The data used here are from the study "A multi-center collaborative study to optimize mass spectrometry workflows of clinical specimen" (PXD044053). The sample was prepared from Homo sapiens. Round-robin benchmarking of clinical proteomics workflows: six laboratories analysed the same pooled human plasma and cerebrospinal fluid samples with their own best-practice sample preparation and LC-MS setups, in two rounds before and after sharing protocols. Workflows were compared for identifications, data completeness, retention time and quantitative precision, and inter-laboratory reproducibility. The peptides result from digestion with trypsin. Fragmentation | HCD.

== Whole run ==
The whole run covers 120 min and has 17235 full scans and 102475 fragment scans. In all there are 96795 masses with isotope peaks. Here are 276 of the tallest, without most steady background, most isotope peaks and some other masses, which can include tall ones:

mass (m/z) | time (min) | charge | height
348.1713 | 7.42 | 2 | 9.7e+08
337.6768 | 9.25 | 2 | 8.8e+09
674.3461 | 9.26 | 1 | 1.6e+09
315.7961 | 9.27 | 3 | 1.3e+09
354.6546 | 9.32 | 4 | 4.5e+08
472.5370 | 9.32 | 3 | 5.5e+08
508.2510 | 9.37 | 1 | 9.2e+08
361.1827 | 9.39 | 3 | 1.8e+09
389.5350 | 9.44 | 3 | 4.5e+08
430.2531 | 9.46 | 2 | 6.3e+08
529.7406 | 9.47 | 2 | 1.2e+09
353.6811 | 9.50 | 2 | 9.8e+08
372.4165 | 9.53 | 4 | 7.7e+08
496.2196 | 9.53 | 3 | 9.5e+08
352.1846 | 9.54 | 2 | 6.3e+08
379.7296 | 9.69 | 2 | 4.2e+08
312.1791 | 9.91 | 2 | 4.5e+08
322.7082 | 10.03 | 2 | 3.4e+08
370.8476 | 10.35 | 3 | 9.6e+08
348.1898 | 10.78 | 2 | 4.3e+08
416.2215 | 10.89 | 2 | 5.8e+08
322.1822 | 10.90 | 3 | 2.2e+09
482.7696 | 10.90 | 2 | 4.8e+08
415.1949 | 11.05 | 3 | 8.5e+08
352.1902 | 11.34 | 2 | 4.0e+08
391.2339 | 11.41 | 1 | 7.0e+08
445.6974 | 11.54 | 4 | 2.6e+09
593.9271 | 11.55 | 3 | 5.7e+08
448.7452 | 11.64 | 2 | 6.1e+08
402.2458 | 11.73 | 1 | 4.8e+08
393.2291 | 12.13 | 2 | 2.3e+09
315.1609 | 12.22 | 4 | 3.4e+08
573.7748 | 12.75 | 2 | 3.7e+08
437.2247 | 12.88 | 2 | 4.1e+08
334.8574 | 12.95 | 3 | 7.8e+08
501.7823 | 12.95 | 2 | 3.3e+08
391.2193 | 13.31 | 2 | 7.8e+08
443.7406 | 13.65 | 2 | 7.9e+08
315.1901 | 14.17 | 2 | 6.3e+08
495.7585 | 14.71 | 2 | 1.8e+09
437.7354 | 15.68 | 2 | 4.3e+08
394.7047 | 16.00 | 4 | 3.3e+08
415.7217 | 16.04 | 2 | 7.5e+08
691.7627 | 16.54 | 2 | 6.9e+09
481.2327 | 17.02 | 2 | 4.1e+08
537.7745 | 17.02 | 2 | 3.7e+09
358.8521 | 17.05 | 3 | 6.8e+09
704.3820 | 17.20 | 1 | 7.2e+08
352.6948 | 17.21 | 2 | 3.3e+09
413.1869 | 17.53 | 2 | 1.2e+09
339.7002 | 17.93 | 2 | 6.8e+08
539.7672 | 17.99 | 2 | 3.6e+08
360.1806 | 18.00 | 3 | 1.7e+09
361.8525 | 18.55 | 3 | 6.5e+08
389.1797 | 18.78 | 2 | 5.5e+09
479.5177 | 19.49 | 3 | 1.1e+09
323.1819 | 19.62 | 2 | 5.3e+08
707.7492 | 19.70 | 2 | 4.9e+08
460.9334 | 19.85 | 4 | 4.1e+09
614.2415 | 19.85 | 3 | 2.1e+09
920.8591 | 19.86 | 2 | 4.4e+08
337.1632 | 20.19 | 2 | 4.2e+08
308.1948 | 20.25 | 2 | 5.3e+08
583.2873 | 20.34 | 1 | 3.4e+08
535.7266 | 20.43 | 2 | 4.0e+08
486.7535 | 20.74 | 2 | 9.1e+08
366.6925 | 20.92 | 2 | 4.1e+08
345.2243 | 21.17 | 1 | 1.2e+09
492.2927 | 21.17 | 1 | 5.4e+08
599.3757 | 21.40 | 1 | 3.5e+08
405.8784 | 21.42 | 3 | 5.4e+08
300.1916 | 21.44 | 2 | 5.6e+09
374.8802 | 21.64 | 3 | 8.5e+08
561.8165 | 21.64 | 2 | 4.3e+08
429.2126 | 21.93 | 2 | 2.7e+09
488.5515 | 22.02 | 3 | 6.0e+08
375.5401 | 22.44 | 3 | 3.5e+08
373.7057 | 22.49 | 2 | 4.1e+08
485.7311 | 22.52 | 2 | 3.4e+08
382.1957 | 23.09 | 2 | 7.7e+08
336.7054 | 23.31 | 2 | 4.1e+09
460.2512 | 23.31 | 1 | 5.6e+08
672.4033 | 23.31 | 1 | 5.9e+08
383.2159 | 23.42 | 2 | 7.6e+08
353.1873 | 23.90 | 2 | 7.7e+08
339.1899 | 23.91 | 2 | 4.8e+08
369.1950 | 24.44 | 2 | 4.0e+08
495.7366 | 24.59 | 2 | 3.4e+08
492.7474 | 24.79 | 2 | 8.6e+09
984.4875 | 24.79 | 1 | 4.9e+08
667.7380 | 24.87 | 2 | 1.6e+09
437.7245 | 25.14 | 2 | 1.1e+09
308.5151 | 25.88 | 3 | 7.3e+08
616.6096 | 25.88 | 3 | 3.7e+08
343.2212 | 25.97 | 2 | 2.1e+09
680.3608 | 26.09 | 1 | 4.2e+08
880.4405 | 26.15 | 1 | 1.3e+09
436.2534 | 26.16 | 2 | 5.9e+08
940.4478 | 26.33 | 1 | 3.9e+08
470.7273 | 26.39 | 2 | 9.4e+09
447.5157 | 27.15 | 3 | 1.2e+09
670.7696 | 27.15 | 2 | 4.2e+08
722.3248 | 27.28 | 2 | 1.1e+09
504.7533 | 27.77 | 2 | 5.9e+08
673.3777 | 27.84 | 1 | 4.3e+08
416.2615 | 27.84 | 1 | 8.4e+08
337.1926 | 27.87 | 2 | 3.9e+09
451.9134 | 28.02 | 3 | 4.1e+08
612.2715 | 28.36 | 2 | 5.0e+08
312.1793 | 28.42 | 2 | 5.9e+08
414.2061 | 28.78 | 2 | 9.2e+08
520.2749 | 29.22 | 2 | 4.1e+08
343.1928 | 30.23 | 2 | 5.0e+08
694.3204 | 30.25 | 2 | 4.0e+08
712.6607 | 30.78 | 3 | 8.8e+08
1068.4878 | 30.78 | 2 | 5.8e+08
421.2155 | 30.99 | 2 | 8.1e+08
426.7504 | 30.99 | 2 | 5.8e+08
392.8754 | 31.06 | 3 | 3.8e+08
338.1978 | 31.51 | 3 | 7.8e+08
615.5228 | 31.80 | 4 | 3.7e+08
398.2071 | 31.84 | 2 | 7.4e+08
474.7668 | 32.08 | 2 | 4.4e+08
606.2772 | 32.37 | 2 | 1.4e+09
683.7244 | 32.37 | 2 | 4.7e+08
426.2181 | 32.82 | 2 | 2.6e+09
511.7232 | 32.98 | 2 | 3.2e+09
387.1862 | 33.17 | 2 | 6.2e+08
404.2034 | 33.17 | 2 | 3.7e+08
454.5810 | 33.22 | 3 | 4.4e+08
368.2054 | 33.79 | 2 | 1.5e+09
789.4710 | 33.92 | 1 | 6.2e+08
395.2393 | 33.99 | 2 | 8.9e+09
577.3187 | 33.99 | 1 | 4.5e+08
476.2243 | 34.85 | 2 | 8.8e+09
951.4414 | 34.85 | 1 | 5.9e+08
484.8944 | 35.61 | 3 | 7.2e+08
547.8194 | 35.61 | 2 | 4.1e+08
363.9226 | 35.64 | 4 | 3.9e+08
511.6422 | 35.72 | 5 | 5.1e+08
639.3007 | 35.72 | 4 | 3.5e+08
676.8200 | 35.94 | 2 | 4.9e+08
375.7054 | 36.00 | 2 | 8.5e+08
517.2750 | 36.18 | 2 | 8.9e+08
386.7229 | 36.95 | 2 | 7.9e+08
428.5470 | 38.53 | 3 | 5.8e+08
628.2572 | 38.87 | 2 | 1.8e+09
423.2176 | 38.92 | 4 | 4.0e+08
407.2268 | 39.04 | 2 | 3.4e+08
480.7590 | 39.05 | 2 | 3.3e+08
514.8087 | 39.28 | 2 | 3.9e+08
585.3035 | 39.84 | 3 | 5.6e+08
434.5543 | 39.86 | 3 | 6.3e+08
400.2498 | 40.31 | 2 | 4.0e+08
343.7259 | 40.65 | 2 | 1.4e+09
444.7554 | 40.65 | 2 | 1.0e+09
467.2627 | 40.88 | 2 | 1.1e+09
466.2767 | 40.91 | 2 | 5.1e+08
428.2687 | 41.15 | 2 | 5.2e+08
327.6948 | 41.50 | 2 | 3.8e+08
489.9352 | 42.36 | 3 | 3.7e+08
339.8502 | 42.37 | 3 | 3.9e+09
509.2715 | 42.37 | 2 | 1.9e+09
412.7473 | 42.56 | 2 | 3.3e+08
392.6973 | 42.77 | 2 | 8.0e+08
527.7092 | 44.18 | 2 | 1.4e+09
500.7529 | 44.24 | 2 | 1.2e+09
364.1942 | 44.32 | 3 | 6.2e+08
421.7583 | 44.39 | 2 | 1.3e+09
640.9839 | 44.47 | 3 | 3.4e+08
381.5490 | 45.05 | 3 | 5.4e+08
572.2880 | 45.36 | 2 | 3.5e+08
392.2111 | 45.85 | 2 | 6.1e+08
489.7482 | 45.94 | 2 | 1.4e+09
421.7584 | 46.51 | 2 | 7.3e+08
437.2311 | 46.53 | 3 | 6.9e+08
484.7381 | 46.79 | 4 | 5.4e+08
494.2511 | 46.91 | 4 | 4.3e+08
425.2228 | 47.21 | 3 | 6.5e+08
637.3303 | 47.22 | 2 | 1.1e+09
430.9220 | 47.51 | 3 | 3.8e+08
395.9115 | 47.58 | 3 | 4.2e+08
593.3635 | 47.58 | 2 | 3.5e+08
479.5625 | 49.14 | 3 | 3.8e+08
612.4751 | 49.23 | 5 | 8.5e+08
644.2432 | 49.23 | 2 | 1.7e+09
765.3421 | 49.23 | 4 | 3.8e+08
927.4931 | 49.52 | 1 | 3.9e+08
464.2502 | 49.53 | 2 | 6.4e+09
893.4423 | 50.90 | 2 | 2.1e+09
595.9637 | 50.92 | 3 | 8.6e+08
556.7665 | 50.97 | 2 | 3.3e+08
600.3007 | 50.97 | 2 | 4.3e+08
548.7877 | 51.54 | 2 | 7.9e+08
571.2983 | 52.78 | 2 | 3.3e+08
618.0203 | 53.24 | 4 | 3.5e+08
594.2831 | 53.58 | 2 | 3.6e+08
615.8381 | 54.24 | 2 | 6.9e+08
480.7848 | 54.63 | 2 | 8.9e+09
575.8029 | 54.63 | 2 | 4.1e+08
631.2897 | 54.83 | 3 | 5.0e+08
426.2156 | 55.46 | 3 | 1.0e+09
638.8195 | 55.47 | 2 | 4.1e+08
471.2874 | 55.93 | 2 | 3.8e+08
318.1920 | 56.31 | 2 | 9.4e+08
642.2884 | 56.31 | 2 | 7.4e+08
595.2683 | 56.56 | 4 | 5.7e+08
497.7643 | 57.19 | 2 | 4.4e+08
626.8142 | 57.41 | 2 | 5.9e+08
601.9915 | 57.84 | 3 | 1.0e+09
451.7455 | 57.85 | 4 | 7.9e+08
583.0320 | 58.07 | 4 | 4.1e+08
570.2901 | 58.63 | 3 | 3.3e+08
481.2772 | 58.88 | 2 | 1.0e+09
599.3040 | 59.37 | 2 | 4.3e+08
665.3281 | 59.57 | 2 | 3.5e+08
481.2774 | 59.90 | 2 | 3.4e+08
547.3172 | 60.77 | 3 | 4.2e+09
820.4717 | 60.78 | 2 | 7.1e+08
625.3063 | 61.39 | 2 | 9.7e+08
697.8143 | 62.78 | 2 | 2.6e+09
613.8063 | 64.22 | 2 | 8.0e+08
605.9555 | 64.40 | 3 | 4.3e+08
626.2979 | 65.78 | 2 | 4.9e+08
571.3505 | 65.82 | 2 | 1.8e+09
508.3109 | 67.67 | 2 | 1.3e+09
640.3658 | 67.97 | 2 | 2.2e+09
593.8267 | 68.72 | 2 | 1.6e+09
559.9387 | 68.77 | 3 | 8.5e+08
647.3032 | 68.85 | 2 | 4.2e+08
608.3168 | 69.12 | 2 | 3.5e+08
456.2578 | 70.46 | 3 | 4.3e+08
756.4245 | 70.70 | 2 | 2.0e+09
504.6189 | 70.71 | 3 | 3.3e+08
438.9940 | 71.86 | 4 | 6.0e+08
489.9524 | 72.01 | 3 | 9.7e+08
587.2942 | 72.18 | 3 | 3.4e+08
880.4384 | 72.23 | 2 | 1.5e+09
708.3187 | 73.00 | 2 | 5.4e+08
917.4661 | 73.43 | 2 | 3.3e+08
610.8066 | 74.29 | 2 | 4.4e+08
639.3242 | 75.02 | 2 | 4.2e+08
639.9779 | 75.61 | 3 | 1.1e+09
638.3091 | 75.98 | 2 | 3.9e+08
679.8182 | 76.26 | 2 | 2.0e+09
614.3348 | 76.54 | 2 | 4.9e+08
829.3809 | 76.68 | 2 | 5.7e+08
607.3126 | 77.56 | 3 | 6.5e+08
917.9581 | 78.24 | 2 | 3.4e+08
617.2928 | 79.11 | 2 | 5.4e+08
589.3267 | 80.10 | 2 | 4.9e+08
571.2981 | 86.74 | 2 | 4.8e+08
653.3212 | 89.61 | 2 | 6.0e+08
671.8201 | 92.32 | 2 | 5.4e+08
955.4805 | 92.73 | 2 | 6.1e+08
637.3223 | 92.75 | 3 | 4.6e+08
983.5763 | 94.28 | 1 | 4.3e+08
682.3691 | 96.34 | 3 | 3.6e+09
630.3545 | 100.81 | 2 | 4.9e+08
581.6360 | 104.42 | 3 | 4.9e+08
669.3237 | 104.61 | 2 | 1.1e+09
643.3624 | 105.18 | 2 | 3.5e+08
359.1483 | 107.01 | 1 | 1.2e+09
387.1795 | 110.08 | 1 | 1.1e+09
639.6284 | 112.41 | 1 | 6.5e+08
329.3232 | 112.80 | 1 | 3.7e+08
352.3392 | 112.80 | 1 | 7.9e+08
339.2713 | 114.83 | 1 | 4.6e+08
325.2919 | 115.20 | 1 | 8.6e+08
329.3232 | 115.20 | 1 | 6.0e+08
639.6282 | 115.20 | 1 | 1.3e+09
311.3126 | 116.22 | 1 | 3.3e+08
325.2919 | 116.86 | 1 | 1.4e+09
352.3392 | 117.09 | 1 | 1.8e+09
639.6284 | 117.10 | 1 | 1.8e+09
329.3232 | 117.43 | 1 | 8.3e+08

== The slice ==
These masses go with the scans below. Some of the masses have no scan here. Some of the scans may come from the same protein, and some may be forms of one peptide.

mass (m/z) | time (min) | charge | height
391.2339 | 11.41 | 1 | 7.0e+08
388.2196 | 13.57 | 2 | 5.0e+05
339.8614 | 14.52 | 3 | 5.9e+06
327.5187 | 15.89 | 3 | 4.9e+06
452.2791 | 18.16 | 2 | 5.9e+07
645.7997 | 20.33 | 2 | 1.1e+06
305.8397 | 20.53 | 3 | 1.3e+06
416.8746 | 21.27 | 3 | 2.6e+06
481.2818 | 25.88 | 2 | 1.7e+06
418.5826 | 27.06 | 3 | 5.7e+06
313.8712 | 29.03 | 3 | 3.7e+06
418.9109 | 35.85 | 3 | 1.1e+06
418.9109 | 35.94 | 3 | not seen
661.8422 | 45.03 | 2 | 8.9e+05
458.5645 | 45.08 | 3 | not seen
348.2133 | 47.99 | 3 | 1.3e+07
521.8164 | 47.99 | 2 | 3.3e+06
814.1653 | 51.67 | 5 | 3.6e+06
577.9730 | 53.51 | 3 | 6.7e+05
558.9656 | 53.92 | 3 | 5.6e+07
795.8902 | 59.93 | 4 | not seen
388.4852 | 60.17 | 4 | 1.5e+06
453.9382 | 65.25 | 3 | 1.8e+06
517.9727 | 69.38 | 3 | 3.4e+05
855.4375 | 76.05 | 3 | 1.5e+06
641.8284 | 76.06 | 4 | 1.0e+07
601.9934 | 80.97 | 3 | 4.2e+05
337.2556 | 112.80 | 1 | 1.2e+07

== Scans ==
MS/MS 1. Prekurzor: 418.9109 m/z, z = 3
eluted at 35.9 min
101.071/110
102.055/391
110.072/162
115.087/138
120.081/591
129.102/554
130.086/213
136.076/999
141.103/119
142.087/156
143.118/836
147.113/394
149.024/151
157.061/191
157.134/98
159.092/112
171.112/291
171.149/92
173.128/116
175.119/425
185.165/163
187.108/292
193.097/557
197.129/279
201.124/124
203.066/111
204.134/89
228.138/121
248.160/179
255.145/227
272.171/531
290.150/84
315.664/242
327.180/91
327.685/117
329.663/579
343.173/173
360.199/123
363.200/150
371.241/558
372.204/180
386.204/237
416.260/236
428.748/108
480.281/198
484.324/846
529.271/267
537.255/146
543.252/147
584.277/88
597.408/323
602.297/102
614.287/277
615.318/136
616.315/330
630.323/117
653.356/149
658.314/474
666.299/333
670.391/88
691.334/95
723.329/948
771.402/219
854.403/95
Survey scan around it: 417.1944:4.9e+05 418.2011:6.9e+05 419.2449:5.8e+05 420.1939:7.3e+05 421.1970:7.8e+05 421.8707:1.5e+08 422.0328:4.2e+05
Proposed peptide: RGEK(cm)ELLVPR - 75%
From: Alpha-1B-glycoprotein (A1BG, P04217), if the peptide is right
Peak identities: y4 at 484.324 | b5(2+) at 329.663 | y3 at 371.241 | y2 at 272.171 | b5 at 658.314 | y1 at 175.119 | imm(E) at 102.055 | y5 at 597.408 | b4 at 529.271 | b6(2+) at 386.204 | y2-NH3 at 255.145 | b6 at 771.402 | b3 at 343.173 | a5 at 630.323

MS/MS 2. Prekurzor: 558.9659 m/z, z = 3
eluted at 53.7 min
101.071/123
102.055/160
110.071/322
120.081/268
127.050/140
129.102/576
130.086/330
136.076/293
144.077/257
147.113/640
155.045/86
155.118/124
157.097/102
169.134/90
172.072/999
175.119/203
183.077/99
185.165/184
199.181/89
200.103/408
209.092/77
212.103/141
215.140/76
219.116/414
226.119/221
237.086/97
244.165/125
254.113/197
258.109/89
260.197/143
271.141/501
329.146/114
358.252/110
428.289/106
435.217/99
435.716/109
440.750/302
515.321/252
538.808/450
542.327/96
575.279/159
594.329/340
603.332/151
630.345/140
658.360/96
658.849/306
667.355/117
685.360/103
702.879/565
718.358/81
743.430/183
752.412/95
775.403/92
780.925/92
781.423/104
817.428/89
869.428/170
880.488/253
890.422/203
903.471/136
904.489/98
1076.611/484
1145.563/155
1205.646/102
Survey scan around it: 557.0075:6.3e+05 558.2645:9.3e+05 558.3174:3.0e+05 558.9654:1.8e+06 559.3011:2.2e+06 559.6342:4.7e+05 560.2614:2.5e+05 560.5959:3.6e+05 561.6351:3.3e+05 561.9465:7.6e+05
Proposed peptide: NGVAQEPVHLDSPAIK - 99%
From: Alpha-1B-glycoprotein (A1BG, P04217)
Peak identities: b2 at 172.072 | y1 at 147.113 | y1-H2O at 129.102 | y13(2+) at 702.879 | b3 at 271.141 | y10 at 1076.611 | y10(2+) at 538.808 | internal-AQ at 200.103 | y11-H2O(2+) at 594.329 | y1-NH3 at 130.086 | imm(H) at 110.071 | y12-NH3(2+) at 658.849 | y8(2+) at 440.750 | a2 at 144.077 | y8 at 880.488 | y5 at 515.321 | b3-NH3 at 254.113 | y7 at 743.430 | imm(E) at 102.055 | y11(2+) at 603.332 | y2 at 260.197 | y6 at 630.345 | imm(Q) at 101.071 | y12(2+) at 667.355 | internal-AQE at 329.146 | y4 at 428.289 | y15(2+) M+1 at 781.423 | y11 at 1205.646 | internal-GV at 157.097 | y12-H2O(2+) at 658.360 | y14(2+) at 752.412 | y15(2+) at 780.925 | internal-QE at 258.109 | b2-NH3 at 155.045

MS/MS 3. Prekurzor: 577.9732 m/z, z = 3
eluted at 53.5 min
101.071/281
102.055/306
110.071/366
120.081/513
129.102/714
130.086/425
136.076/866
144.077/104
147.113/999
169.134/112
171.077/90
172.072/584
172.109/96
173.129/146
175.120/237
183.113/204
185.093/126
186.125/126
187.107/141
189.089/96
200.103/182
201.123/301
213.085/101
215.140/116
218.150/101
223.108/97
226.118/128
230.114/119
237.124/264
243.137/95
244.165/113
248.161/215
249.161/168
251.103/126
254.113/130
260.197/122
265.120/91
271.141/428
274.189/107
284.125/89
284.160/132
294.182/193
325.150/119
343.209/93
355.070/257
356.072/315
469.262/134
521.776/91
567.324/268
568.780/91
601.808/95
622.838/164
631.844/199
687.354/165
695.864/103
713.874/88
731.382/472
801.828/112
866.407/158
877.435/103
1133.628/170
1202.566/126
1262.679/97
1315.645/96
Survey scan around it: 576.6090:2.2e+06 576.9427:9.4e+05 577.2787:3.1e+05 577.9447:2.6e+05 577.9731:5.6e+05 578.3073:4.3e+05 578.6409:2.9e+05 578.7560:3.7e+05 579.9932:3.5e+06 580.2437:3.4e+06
Relative to scan 2, the neutral mass is about 57.02 Da heavier. Shared peaks include that scan's b2, b3, y1 and y2. Moved by the same mass, divided by the ion's charge: that scan's y8(2+) to 469.262, y10 to 1133.628, y10(2+) to 567.324, y11 to 1262.679, y11(2+) to 631.844.
Proposed peptide: NGVAQEPVH(cam)LDSPAIK - 65% or NGVAQEPVHLD(cam)SPAIK - 10%
The peaks do not settle the modification site.
From: Alpha-1B-glycoprotein (A1BG, P04217), if the peptide is right
Peak identities (first sequence): y1 at 147.113 | y1-H2O at 129.102 | b2 at 172.072 | y13(2+) at 731.382 | b3 at 271.141 | y1-NH3 at 130.086 | imm(H) at 110.071 | imm(E) at 102.055 | imm(Q) at 101.071 | y10(2+) at 567.324 | y11(2+) at 631.844 | y10 at 1133.628 | y5-H2O(2+) at 249.161 | y12-NH3(2+) at 687.354 | y11-H2O(2+) at 622.838 | y8(2+) at 469.262 | b3-NH3 at 254.113 | y2 at 260.197 | b4-NH3 at 325.150 | a2 at 144.077 | y12(2+) at 695.864 | y11 at 1262.679

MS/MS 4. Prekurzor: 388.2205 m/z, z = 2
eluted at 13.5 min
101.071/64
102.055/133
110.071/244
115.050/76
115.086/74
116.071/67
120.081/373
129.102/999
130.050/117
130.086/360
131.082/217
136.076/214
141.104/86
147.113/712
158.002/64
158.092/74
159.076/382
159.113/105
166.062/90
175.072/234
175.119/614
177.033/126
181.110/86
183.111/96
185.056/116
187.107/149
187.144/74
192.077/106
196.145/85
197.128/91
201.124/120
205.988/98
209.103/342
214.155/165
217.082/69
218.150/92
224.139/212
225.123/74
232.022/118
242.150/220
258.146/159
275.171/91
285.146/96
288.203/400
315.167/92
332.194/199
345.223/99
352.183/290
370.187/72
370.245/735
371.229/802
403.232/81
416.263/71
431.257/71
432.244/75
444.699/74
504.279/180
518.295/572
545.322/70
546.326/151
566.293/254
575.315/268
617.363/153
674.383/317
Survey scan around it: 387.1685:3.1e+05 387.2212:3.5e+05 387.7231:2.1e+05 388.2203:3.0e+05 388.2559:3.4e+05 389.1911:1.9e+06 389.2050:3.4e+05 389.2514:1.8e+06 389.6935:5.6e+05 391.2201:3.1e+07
Proposed peptide: TGVSVGQK - 99%
From: Opioid-binding protein/cell adhesion molecule (OPCML, Q14982)
Peak identities: y1-H2O at 129.102 | y1 at 147.113 | y5 at 518.295 | b2 at 159.076 | y1-NH3 at 130.086 | y7 at 674.383 | a2 at 131.082 | y3 at 332.194 | b3 at 258.146 | y6 at 617.363 | y3-NH3 at 315.167 | y2 at 275.171 | y4 at 431.257 | imm(Q) at 101.071

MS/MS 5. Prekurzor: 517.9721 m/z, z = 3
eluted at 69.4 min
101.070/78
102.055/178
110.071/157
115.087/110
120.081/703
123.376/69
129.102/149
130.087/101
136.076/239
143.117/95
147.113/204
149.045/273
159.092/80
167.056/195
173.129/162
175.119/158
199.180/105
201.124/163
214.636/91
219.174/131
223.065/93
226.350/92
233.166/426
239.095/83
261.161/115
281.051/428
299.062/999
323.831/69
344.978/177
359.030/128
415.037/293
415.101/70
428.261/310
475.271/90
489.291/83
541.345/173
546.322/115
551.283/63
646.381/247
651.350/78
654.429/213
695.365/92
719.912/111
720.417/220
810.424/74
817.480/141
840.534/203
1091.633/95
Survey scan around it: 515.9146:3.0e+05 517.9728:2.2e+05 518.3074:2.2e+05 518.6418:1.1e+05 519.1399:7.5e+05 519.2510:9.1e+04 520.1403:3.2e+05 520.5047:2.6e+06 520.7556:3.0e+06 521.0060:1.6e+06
Proposed peptide: IFTVNHK(cm)LLPVGR - 75%
From: Complement C3 (C3, P01024), if the peptide is right
Peak identities: imm(F) at 120.081 | a2 at 233.166 | y4 at 428.261 | y11(2+) at 646.381 | y6 at 654.429 | y7 at 840.534 | y5 at 541.345 | y1 at 175.119 | imm(H) at 110.071 | y9(2+) at 546.322 | b2 at 261.161 | y12(2+) at 719.912 | y9 at 1091.633 | y4(2+) at 214.636 | y8(2+) at 489.291

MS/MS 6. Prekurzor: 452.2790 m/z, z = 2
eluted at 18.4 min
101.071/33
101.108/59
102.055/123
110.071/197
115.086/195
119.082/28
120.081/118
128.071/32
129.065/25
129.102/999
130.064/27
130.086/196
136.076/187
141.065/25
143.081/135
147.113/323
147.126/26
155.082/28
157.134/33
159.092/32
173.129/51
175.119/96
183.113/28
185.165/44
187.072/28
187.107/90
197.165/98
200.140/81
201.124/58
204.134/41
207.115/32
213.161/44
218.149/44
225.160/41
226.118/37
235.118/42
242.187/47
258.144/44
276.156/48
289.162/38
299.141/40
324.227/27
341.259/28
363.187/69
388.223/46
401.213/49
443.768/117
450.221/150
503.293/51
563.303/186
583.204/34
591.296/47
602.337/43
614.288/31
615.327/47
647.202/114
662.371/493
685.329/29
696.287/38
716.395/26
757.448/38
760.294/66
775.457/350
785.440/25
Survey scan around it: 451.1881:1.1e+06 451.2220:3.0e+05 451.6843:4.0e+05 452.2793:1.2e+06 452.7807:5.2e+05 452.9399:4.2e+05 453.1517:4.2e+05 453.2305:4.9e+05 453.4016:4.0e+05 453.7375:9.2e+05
Proposed peptide: KLVLSSEK - 99%
From: Complement C3 (C3, P01024) (or a close relative)
Peak identities: y1-H2O at 129.102 | y6 at 662.371 | y7 at 775.457 | y1 at 147.113 | y1-NH3 at 130.086 | y5 at 563.303 | y4 at 450.221 | imm(E) at 102.055 | precursor-NH3(2+) at 443.768 | y3 at 363.187 | a1 at 101.108 | y2 at 276.156 | b2 at 242.187 | y2-H2O at 258.144 | b2-NH3 at 225.160 | b7 at 757.448 | b3 at 341.259 | b3-NH3 at 324.227

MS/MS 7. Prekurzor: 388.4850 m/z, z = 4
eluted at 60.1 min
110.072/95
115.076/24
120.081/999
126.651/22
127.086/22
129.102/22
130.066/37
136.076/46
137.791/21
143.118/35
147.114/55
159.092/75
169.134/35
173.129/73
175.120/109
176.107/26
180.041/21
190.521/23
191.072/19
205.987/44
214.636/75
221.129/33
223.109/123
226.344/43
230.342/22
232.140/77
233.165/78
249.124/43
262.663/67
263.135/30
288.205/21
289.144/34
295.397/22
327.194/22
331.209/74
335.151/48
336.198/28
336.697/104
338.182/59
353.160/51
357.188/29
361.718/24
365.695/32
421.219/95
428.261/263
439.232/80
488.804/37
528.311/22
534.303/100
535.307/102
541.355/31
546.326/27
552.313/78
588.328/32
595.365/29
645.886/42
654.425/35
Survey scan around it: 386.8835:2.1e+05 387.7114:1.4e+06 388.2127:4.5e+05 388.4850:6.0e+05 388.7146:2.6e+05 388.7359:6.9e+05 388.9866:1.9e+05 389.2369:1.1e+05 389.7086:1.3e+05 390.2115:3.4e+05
Proposed peptide: IFTVNHK(cam)LLPVGR - 45% or IFTVNH(cam)KLLPVGR - 25%
The peaks do not settle the modification site.
From: Complement C3 (C3, P01024), if the peptide is right
Peak identities (first sequence): imm(F) at 120.081 | y4 at 428.261 | y1 at 175.120 | imm(H) at 110.072 | a2 at 233.165 | y2 at 232.140 | y4(2+) at 214.636 | y3 at 331.209 | y5-NH3(2+) at 262.663 | internal-FT at 249.124 | y11(2+) at 645.886 | y8(2+) at 488.804 | y6 at 654.425 | internal-FT-CO at 221.129 | y5 at 541.355 | y10(2+) at 595.365

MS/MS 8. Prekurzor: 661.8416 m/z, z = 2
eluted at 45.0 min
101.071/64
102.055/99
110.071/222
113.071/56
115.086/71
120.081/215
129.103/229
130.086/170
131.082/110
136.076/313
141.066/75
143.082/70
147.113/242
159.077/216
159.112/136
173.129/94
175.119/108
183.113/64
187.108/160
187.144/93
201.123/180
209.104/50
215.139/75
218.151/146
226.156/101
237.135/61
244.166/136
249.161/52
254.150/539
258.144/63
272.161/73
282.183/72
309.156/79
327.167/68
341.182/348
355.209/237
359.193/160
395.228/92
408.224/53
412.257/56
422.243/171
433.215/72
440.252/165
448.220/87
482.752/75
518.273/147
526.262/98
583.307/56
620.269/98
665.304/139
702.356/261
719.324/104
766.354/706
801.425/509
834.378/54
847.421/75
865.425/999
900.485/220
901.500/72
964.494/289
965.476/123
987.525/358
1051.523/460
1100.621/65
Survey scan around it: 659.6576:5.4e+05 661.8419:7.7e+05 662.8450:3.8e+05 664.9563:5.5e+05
Proposed peptide: GTLSVVTM(ox)YHAK - 99%
From: Complement C3 (C3, P01024)
Peak identities: y7 at 865.425 | y6 at 766.354 | b3-H2O at 254.150 | y7-CH4SO at 801.425 | y9 at 1051.523 | y9-CH4SO at 987.525 | b4-H2O at 341.182 | imm(Y) at 136.076 | y8 at 964.494 | y6-CH4SO at 702.356 | y1 at 147.113 | y3 at 355.209 | y1-H2O at 129.103 | imm(H) at 110.071 | b2 at 159.077 | y2-NH3 at 201.123 | y1-NH3 at 130.086 | b5-H2O at 440.252 | b4 at 359.193 | internal-SV at 187.108 | y4 at 518.273 | y2 at 218.151 | y5 at 665.304 | internal-SV-CO at 159.112 | a3 at 244.166 | a2 at 131.082 | y9(2+) at 526.262 | internal-TL-CO at 187.144 | y7-H2O at 847.421 | b2-H2O at 141.066 | y8(2+) at 482.752 | internal-TL at 215.139 | b3 at 272.161 | y7(2+) at 433.215 | internal-HA at 209.104

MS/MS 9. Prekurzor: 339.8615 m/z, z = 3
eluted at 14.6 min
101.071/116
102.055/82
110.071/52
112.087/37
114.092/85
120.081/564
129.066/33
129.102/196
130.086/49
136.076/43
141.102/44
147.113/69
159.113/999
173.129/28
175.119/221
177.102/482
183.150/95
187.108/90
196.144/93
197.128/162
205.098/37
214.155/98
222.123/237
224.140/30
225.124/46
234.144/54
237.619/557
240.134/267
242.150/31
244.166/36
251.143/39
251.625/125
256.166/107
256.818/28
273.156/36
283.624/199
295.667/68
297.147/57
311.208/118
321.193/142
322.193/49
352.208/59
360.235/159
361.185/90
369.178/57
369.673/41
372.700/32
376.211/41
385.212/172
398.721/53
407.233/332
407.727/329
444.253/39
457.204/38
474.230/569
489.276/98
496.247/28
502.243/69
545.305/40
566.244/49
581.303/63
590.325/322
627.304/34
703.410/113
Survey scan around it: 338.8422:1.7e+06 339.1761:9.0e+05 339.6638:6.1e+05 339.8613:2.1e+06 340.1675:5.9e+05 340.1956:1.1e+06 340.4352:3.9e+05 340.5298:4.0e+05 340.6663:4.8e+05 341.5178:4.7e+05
Proposed peptide: SVQLTEK(cam)R - 75%
From: Complement C3 (C3, P01024), if the peptide is right
Peak identities: a2 at 159.113 | y6-H2O(2+) at 407.233 | y6-NH3(2+) at 407.727 | y4 at 590.325 | y1 at 175.119 | y2 at 360.235 | imm(Q) at 101.071 | y5 at 703.410 | y3 at 489.276 | b2 at 187.108 | imm(E) at 102.055 | y4(2+) at 295.667 | y5(2+) at 352.208 | imm(R-NH3) at 112.087

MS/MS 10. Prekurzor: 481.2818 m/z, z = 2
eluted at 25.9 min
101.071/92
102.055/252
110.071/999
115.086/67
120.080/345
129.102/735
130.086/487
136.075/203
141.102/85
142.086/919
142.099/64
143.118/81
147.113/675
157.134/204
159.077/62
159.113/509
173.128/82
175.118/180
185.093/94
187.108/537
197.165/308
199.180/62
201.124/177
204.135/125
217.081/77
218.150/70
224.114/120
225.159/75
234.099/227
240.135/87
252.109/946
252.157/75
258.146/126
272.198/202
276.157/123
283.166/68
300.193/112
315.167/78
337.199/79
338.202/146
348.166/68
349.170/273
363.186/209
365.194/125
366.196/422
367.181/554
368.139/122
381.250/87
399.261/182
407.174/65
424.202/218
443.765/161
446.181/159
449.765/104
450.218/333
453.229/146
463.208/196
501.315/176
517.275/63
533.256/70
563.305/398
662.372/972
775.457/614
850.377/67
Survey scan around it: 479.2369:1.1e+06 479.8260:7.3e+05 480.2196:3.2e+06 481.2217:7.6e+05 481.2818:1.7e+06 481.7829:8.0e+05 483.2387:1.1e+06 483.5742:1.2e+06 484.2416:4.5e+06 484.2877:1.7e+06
Compared with scan 6, the neutral mass is about 58.01 Da heavier. The peaks in common include that scan's y1, y2, y3, y4, y5, y6 and y7. Moved by the same mass: that scan's b2 to 300.193, b3 to 399.261.
Proposed peptide: K(cm)LVLSSEK - 75%
From: Complement C3 (C3, P01024) (or a close relative), if the peptide is right
Peak identities: y6 at 662.372 | y1-H2O at 129.102 | y1 at 147.113 | y7 at 775.457 | a1 at 159.113 | y1-NH3 at 130.086 | y5 at 563.305 | y4 at 450.218 | imm(E) at 102.055 | y3 at 363.186 | a2 at 272.198 | b3 at 399.261 | y2-H2O at 258.146 | y2 at 276.157 | b2 at 300.193 | b3-H2O at 381.250 | b2-NH3 at 283.166

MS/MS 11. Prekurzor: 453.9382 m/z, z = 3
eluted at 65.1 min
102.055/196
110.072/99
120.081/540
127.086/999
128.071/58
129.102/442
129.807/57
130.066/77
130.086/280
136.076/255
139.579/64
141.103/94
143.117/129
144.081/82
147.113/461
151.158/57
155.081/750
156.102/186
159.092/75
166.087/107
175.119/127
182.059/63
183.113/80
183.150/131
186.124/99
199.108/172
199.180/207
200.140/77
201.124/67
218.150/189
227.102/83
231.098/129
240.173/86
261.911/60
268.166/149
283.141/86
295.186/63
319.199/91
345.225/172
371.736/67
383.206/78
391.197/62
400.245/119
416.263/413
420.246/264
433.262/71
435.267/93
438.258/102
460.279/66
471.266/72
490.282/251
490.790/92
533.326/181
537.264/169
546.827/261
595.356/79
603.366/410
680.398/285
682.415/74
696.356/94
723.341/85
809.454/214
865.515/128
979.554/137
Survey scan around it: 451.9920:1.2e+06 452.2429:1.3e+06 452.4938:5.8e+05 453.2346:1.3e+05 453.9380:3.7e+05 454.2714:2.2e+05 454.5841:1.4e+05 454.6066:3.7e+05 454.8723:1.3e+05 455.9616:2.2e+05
Proposed peptide: GPLLNK(cam)FLTTAK - 75%
From: Complement C3 (C3, P01024), if the peptide is right
Peak identities: a2 at 127.086 | b2 at 155.081 | imm(F) at 120.081 | y1 at 147.113 | y1-H2O at 129.102 | y10(2+) at 603.366 | y1-NH3 at 130.086 | y4 at 420.246 | y9(2+) at 546.827 | y8(2+) at 490.282 | y2 at 218.150 | y5 at 533.326 | b3 at 268.166 | y8 at 979.554 | y7 at 865.515 | y3 at 319.199 | a3 at 240.173 | y2-H2O at 200.140 | y7(2+) at 433.262 | y2-NH3 at 201.124

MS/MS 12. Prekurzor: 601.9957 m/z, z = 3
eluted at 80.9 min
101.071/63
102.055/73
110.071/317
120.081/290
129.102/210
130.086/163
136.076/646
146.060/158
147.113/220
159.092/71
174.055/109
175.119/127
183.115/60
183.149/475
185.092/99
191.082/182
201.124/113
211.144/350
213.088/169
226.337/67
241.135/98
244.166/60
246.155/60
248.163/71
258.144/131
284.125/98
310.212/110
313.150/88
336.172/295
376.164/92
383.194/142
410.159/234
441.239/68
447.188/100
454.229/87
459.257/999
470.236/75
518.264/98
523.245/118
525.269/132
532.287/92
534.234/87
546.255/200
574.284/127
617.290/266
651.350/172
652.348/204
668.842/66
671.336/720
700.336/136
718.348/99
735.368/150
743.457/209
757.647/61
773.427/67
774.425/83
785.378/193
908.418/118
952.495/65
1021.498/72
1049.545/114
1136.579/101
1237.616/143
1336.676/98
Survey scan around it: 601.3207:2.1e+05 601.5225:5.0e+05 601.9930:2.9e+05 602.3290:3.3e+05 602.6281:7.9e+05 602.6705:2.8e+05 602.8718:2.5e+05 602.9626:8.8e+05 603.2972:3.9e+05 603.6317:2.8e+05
Proposed peptide: SGIPIVTSP(ox)YQIHFTK - 65%
From: Complement C3 (C3, P01024), if the peptide is right
Peak identities: imm(Y) at 136.076 | imm(H) at 110.071 | imm(F) at 120.081 | y1 at 147.113 | y1-H2O at 129.102 | y1-NH3 at 130.086 | y10 at 1237.616 | y8(2+) at 525.269 | b3 at 258.144 | y8 at 1049.545 | internal-PIV at 310.212 | y9 at 1136.579 | y11 at 1336.676 | y4 at 532.287 | y2 at 248.163 | y6 at 773.427 | y11(2+) at 668.842 | imm(Q) at 101.071

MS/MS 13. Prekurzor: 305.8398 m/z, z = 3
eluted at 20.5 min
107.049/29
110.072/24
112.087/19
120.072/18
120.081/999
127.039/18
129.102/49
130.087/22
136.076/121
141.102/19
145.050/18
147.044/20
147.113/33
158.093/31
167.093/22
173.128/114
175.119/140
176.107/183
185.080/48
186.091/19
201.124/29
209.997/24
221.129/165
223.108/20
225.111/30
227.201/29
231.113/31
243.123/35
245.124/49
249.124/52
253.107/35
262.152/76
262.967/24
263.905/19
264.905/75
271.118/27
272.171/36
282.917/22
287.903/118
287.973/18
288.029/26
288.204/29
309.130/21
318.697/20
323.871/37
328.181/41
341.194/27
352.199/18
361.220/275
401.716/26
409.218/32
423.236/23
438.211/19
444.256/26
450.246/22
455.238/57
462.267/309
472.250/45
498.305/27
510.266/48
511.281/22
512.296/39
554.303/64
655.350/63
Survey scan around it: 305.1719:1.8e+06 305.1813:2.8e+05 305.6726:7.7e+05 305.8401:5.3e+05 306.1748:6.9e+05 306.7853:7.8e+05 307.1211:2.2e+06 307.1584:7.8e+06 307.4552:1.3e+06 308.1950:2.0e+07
Proposed peptide: IFTVNH(cam)K - 75%
From: Complement C3 (C3, P01024), if the peptide is right
Peak identities: imm(F) at 120.081 | y4 at 554.303 | y5 at 655.350 | y3 at 455.238 | y1-H2O at 129.102 | y5(2+) at 328.181 | y1 at 147.113 | y2 at 341.194 | y6(2+) at 401.716 | imm(H) at 110.072 | y1-NH3 at 130.087 | y3-NH3 at 438.211

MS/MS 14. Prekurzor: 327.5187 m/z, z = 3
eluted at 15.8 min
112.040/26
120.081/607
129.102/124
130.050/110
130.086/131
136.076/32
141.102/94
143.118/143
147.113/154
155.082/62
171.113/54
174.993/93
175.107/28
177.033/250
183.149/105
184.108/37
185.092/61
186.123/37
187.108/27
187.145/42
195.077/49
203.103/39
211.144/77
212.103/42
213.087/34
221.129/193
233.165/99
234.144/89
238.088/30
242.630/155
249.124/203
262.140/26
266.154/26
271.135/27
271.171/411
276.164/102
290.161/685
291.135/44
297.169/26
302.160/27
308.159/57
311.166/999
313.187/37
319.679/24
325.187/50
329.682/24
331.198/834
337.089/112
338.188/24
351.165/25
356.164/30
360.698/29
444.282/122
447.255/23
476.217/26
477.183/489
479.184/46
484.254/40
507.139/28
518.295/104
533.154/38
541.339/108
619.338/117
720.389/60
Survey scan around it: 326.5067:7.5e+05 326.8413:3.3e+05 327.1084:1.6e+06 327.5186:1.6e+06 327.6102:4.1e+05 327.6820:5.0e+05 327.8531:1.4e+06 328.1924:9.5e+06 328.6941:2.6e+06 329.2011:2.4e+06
Proposed peptide: FLTTAK(cam)DK - 75%
From: Complement C3 (C3, P01024), if the peptide is right
Peak identities: imm(F) at 120.081 | y1 at 147.113 | y1-NH3 at 130.086 | y1-H2O at 129.102 | y5 at 619.338 | y4 at 518.295 | a2 at 233.165 | y6 at 720.389 | y6(2+) at 360.698 | y2 at 262.140 | y3 at 447.255

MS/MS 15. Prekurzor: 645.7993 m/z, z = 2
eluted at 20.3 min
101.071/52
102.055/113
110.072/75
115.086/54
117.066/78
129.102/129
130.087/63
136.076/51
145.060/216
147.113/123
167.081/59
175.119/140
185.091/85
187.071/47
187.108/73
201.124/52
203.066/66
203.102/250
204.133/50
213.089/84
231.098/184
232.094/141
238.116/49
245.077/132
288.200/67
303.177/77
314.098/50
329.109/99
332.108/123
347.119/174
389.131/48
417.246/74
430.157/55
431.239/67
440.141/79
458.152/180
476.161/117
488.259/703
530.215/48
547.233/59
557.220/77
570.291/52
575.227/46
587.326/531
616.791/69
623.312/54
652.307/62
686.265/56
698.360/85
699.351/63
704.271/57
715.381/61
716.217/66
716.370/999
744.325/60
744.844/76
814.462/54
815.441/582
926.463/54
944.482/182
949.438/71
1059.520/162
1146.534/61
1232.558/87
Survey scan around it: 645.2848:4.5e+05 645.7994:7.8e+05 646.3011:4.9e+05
Proposed peptide: SGSDEVQ(deam)VGQQR - 99%
From: Complement C3 (C3, P01024)
Peak identities: y6 at 716.370 | y4 at 488.259 | y7 at 815.441 | y5 at 587.326 | b2 at 145.060 | y8 at 944.482 | b5-H2O at 458.152 | b4 at 347.119 | y9 at 1059.520 | b3 at 232.094 | y1 at 175.119 | internal-DE at 245.077 | internal-SDE at 332.108 | b5 at 476.161 | imm(E) at 102.055 | b4-H2O at 329.109 | a2 at 117.066 | b6-H2O at 557.220 | y2 at 303.177 | y3 at 431.239 | internal-SD at 203.066 | y6-NH3 at 699.351 | y10 at 1146.534 | a6 at 547.233 | b7 at 704.271 | b7-H2O at 686.265 | y8-H2O at 926.463 | imm(Q) at 101.071 | y5-NH3 at 570.291 | internal-SDE-H2O at 314.098 | internal-GSDE at 389.131 | b6 at 575.227

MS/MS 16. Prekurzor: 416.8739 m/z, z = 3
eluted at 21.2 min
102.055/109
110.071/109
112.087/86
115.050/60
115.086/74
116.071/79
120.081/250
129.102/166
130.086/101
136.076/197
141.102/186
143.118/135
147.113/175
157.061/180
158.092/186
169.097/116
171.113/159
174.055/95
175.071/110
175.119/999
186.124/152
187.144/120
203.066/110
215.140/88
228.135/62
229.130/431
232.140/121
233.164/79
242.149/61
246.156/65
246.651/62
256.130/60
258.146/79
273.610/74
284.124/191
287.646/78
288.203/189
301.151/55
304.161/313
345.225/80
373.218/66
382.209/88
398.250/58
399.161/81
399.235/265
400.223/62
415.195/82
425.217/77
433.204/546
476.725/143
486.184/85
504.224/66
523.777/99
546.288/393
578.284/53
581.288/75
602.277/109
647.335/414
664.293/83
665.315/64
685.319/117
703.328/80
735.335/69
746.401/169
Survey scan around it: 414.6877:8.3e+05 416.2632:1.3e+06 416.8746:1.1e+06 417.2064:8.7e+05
Proposed peptide: SDDK(cam)VTLEER - 70% or SDD(cam)KVTLEER - 5%
The peaks do not settle the modification site.
From: Complement C3 (C3, P01024), if the peptide is right
Peak identities (first sequence): y1 at 175.119 | y3 at 433.204 | y5 at 647.335 | y4 at 546.288 | y2 at 304.161 | y1-NH3 at 158.092 | y6 at 746.401 | internal-TL-CO at 187.144 | b6-H2O at 685.319 | a2 at 175.071 | b2 at 203.066 | imm(E) at 102.055 | b5 at 602.277 | y8(2+) at 523.777 | internal-TL at 215.140 | imm(R-NH3) at 112.087 | b4-NH3 at 486.184 | y3-H2O at 415.195 | b6 at 703.328 | y9(2+) at 581.288 | internal-DK(cam) at 301.151

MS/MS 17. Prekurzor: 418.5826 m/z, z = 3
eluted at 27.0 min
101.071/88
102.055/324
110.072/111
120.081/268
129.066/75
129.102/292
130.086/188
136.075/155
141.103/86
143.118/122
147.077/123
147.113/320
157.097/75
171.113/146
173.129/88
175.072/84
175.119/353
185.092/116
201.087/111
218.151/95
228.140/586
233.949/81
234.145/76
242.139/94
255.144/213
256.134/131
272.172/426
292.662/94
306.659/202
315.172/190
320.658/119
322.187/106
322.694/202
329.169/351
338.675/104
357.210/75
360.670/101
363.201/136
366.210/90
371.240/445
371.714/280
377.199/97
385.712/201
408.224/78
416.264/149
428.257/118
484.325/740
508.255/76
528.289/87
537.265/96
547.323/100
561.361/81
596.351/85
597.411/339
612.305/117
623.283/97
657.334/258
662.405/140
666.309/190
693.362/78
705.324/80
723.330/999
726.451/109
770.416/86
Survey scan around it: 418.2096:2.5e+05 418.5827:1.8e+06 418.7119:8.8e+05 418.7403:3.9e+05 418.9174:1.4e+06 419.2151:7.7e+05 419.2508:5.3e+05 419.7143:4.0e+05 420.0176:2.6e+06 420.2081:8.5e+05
Proposed peptide: RGEK(cam)ELLVPR - 60% or RGE(cam)KELLVPR - 5%
The peaks do not settle the modification site.
From: Alpha-1B-glycoprotein (A1BG, P04217), if the peptide is right
Peak identities (first sequence): y4 at 484.325 | y3 at 371.240 | y2 at 272.172 | y1 at 175.119 | b5(2+) at 329.169 | y5 at 597.411 | imm(E) at 102.055 | b5 at 657.334 | y2-NH3 at 255.144 | b6(2+) at 385.712 | b4-NH3(2+) at 256.134 | b5-NH3(2+) at 320.658 | y6 at 726.451 | b6-NH3(2+) at 377.199 | b4 at 528.289 | b6 at 770.416

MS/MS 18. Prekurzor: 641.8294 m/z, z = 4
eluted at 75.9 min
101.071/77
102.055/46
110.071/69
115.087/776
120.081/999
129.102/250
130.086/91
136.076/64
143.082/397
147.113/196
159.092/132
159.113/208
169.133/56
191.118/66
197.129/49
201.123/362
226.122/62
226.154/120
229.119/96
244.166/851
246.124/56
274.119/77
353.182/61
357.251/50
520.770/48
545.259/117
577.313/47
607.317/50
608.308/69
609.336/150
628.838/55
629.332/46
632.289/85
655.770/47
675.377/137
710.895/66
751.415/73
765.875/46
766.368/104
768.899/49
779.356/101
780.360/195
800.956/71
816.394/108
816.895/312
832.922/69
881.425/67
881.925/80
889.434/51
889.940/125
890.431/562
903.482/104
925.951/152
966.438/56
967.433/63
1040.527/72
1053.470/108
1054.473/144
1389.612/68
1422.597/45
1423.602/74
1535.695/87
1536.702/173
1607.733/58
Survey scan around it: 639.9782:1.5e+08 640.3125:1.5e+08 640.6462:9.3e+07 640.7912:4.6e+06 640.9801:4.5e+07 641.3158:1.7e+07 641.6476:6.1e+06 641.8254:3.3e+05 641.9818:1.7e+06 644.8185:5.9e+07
Proposed peptide: QKPDGVFQEDAPVIHQEMIGGLR - 90%
From: Complement C3 (C3, P01024)
Peak identities: b2-H2O(2+) at 120.081 | y12(2+) at 675.377 | y8 at 903.482 | a1 at 101.071 | y9 at 1040.527 | imm(H) at 110.071 | y15(2+) at 832.922 | b6-NH3 at 608.308 | y13(2+) at 710.895 | b4-H2O(2+) at 226.122 | b6-H2O at 607.317 | y9(2+) at 520.770 | y10(2+) at 577.313 | y6-NH3 at 629.332 | imm(E) at 102.055

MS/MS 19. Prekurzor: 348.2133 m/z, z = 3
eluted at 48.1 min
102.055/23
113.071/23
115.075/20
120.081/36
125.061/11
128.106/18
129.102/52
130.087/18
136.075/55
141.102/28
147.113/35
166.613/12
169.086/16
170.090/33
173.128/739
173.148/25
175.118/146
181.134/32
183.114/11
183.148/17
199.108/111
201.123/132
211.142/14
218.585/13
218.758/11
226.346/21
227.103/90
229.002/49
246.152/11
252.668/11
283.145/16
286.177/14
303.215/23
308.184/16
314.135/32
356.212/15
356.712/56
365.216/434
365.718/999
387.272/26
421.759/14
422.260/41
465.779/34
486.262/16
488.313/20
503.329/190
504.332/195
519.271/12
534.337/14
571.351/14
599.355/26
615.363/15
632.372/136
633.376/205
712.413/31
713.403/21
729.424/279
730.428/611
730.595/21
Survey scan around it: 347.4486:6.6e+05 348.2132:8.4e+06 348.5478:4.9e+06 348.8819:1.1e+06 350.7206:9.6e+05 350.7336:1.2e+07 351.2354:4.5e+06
Proposed peptide: ISLPESLKR - 90%
From: Complement C3 (C3, P01024)
Peak identities: a2 at 173.128 | y6(2+) at 365.216 | y6 at 729.424 | y4 at 503.329 | y1 at 175.118 | y5 at 632.372 | b2 at 201.123 | internal-PE-CO at 199.108 | internal-PE at 227.103 | internal-PES at 314.135 | y2 at 303.215 | imm(E) at 102.055 | internal-LP-CO at 183.148 | y6-H2O(2+) at 356.212 | internal-LP at 211.142 | y7(2+) at 421.759 | b2-H2O at 183.114

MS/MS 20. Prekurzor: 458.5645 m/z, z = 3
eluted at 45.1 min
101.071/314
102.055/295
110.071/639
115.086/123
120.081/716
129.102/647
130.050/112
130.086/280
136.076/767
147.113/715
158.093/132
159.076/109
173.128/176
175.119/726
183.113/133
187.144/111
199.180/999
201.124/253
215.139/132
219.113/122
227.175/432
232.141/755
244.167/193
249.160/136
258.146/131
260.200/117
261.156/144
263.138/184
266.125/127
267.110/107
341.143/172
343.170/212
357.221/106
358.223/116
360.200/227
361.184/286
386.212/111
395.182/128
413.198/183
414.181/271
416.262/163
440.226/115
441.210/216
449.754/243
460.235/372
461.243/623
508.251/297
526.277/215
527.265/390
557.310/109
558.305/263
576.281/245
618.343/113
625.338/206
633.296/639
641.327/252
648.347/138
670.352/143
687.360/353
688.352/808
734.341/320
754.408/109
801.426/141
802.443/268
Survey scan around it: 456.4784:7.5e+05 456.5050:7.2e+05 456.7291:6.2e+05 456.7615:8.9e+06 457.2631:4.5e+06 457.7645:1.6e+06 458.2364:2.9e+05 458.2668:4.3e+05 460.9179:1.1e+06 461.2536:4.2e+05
Proposed peptide: HQ(deam)FLLTGDTQGR - 80%
From: Alpha-1B-glycoprotein (A1BG, P04217), if the peptide is right
Peak identities: y2 at 232.141 | y1 at 175.119 | imm(F) at 120.081 | imm(H) at 110.071 | y6 at 633.296 | y4 at 461.243 | b4 at 527.265 | y7 at 734.341 | imm(Q) at 101.071 | b3 at 414.181 | y5 at 576.281 | y3 at 360.200 | y3-NH3 at 343.170 | y1-NH3 at 158.093 | b2 at 267.110

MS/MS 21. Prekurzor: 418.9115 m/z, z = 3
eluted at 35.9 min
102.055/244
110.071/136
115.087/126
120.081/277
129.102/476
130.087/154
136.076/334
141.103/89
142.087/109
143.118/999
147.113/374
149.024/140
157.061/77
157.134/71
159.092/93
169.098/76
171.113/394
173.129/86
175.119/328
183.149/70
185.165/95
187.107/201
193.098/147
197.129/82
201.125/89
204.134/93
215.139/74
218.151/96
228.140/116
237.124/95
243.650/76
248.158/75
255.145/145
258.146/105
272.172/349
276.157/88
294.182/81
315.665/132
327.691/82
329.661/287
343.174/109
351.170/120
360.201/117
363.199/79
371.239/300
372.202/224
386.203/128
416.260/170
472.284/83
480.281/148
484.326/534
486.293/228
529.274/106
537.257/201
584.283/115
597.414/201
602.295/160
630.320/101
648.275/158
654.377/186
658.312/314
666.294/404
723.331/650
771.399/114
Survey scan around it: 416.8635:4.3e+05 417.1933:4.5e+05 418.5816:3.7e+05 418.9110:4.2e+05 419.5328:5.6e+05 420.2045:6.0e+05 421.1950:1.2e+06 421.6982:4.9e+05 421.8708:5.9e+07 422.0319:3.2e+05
Proposed peptide: RGEK(cm)ELLVPR - 75%
From: Alpha-1B-glycoprotein (A1BG, P04217), if the peptide is right
Peak identities: y4 at 484.326 | y2 at 272.172 | y1 at 175.119 | b5 at 658.312 | y3 at 371.239 | b5(2+) at 329.661 | imm(E) at 102.055 | y5 at 597.414 | y2-NH3 at 255.145 | b6(2+) at 386.203 | b6 at 771.399 | b3 at 343.174 | b4 at 529.274 | a5 at 630.320

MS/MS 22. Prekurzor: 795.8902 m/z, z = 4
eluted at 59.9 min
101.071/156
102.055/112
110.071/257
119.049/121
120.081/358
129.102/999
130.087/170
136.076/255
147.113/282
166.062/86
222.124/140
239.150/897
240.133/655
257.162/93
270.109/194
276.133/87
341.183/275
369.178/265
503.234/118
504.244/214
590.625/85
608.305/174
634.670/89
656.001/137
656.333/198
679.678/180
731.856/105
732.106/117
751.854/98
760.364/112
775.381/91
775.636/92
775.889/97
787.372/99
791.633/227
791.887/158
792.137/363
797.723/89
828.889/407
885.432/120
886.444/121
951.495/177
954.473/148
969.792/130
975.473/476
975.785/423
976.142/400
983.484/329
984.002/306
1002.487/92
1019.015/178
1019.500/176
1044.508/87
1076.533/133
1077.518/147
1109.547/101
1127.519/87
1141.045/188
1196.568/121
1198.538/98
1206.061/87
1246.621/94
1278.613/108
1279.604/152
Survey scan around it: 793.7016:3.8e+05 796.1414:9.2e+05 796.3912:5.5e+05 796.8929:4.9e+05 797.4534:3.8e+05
Compared with scan 18, this peptide measures about 616.24 Da heavier. Shifted by that mass, divided by the ion's charge: scan 18's y9(2+) to 828.889 (y14(2+) here), y10(2+) to 885.432 (y15(2+) here), y12(2+) to 983.484 (y17(2+) here), y13(2+) to 1019.015 (y18(2+) here), y15(2+) to 1141.045 (y20(2+) here).
Proposed peptide: QKPDGVFQEDAPVIHQEM(ox)IGGLRN(deam)NNEK - 60% or QKPDGVFQEDAPVIHQEM(ox)IGGLRNN(deam)NEK - 15% or QKPDGVFQEDAPVIHQEM(ox)IGGLRNNN(deam)EK - 10%
The peaks do not settle the modification site.
From: Complement C3 (C3, P01024)
Peak identities (first sequence): y1-H2O at 129.102 | b2-H2O at 239.150 | b2-NH3 at 240.133 | y26(3+) at 975.473 | y14(2+) at 828.889 | precursor-NH3(4+) M+2 at 792.137 | b2-H2O(2+) at 120.081 | y17(2+) at 983.484 | y1 at 147.113 | internal-KPD at 341.183 | internal-PDGV at 369.178 | imm(H) at 110.071 | precursor-NH3(4+) at 791.633 | y4 at 504.244 | y17(3+) M+1 at 656.333 | internal-PDG at 270.109 | y20(2+) at 1141.045 | y18(3+) at 679.678 | y18(2+) at 1019.015 | y17-CH4SO(2+) at 951.495 | b6-NH3 at 608.305 | y1-NH3 at 130.087 | precursor-NH3(4+) M+1 at 791.887 | a1 at 101.071 | y17(3+) at 656.001 | y19(2+) at 1076.533 | y21-NH3(2+) at 1196.568 | b16-H2O(2+) at 886.444 | y15(2+) at 885.432 | y26(4+) M+1 at 732.106 | imm(E) at 102.055 | y13(2+) at 760.364 | y22(2+) at 1278.613 | y26(4+) at 731.856 | b20-H2O(2+) at 1109.547 | b11-NH3 at 1198.538 | y13-NH3(2+) at 751.854 | y22-CH4SO(2+) at 1246.621 | b2 at 257.162 | y9 at 1002.487 | y6 at 775.381 | internal-FQ at 276.133 | b10-NH3 at 1127.519 | y15(3+) at 590.625

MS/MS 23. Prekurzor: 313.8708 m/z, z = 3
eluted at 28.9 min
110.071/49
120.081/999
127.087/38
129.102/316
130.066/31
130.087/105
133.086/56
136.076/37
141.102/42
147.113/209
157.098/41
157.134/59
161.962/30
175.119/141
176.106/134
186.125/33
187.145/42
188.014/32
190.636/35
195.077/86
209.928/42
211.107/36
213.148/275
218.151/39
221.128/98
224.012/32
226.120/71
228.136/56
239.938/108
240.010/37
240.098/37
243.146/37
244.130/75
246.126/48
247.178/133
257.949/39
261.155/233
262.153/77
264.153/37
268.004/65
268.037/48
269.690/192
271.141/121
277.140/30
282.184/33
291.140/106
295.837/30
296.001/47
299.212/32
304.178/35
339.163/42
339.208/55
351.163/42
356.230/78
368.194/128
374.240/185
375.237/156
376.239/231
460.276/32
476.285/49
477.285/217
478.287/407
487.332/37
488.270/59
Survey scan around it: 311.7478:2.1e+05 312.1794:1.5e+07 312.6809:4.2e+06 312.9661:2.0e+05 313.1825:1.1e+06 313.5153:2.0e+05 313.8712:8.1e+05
Proposed peptide: LK(cam)GPLLNK - 55% or (cam)-LKGPLLNK - 15%
The peaks do not settle the modification site.
From: Complement C3 (C3, P01024), if the peptide is right
Peak identities (first sequence): y1-H2O at 129.102 | y2 at 261.155 | y1 at 147.113 | y3 at 374.240 | y1-NH3 at 130.087 | b3 at 356.230 | y2-NH3 at 244.130 | b3-NH3 at 339.208 | b2-H2O(2+) at 141.102 | y2-H2O at 243.146 | y4 at 487.332 | b2-NH3 at 282.184 | b2 at 299.212

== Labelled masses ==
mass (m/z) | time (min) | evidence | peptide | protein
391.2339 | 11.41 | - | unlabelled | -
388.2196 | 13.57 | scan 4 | TGVSVGQK | OPCML
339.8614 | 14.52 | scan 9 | SVQLTEK(cam)R (uncertain) | C3, if the peptide is right
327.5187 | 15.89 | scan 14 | FLTTAK(cam)DK (uncertain) | C3, if the peptide is right
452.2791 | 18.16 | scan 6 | KLVLSSEK | C3 (or a close relative)
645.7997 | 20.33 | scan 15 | SGSDEVQ(deam)VGQQR | C3
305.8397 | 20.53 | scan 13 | IFTVNH(cam)K (uncertain) | C3, if the peptide is right
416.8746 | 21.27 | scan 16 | SDDK(cam)VTLEER (uncertain) | C3, if the peptide is right
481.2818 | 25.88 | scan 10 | K(cm)LVLSSEK (uncertain) | C3 (or a close relative), if the peptide is right
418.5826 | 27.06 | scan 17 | RGEK(cam)ELLVPR (uncertain) | A1BG, if the peptide is right
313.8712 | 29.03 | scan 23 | LK(cam)GPLLNK (uncertain) | C3, if the peptide is right
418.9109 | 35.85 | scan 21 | RGEK(cm)ELLVPR (uncertain) | A1BG, if the peptide is right
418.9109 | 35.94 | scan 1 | RGEK(cm)ELLVPR (uncertain) | A1BG, if the peptide is right
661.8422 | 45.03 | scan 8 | GTLSVVTM(ox)YHAK | C3
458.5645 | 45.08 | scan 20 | HQ(deam)FLLTGDTQGR (uncertain) | A1BG, if the peptide is right
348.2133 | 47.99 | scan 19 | ISLPESLKR | C3
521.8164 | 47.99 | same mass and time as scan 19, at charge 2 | ISLPESLKR | C3
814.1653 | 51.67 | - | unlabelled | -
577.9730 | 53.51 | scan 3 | NGVAQEPVH(cam)LDSPAIK (uncertain) | A1BG, if the peptide is right
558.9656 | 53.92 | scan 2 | NGVAQEPVHLDSPAIK | A1BG
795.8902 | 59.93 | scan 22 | QKPDGVFQEDAPVIHQEM(ox)IGGLRN(deam)NNEK (site uncertain) | C3
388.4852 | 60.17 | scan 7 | IFTVNHK(cam)LLPVGR (only a guess) | C3, if the peptide is right
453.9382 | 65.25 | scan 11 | GPLLNK(cam)FLTTAK (uncertain) | C3, if the peptide is right
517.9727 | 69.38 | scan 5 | IFTVNHK(cm)LLPVGR (uncertain) | C3, if the peptide is right
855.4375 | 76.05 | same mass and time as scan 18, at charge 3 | QKPDGVFQEDAPVIHQEMIGGLR | C3
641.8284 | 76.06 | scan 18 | QKPDGVFQEDAPVIHQEMIGGLR | C3
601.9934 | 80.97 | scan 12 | SGIPIVTSP(ox)YQIHFTK (uncertain) | C3, if the peptide is right
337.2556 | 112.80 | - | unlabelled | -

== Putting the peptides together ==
- Scans 6, 8, 15, 18, 19 and 22: 6 peptides of Complement C3 (C3, P01024). These scans cover residues 66-73, 282-290, 1112-1139, 1340-1351 and 1571-1582 of its 1663 residues. 1 of the peptides could also come from a close relative. Scans 5, 7, 9, 10, 11, 12, 13, 14, 16 and 23 may belong here too.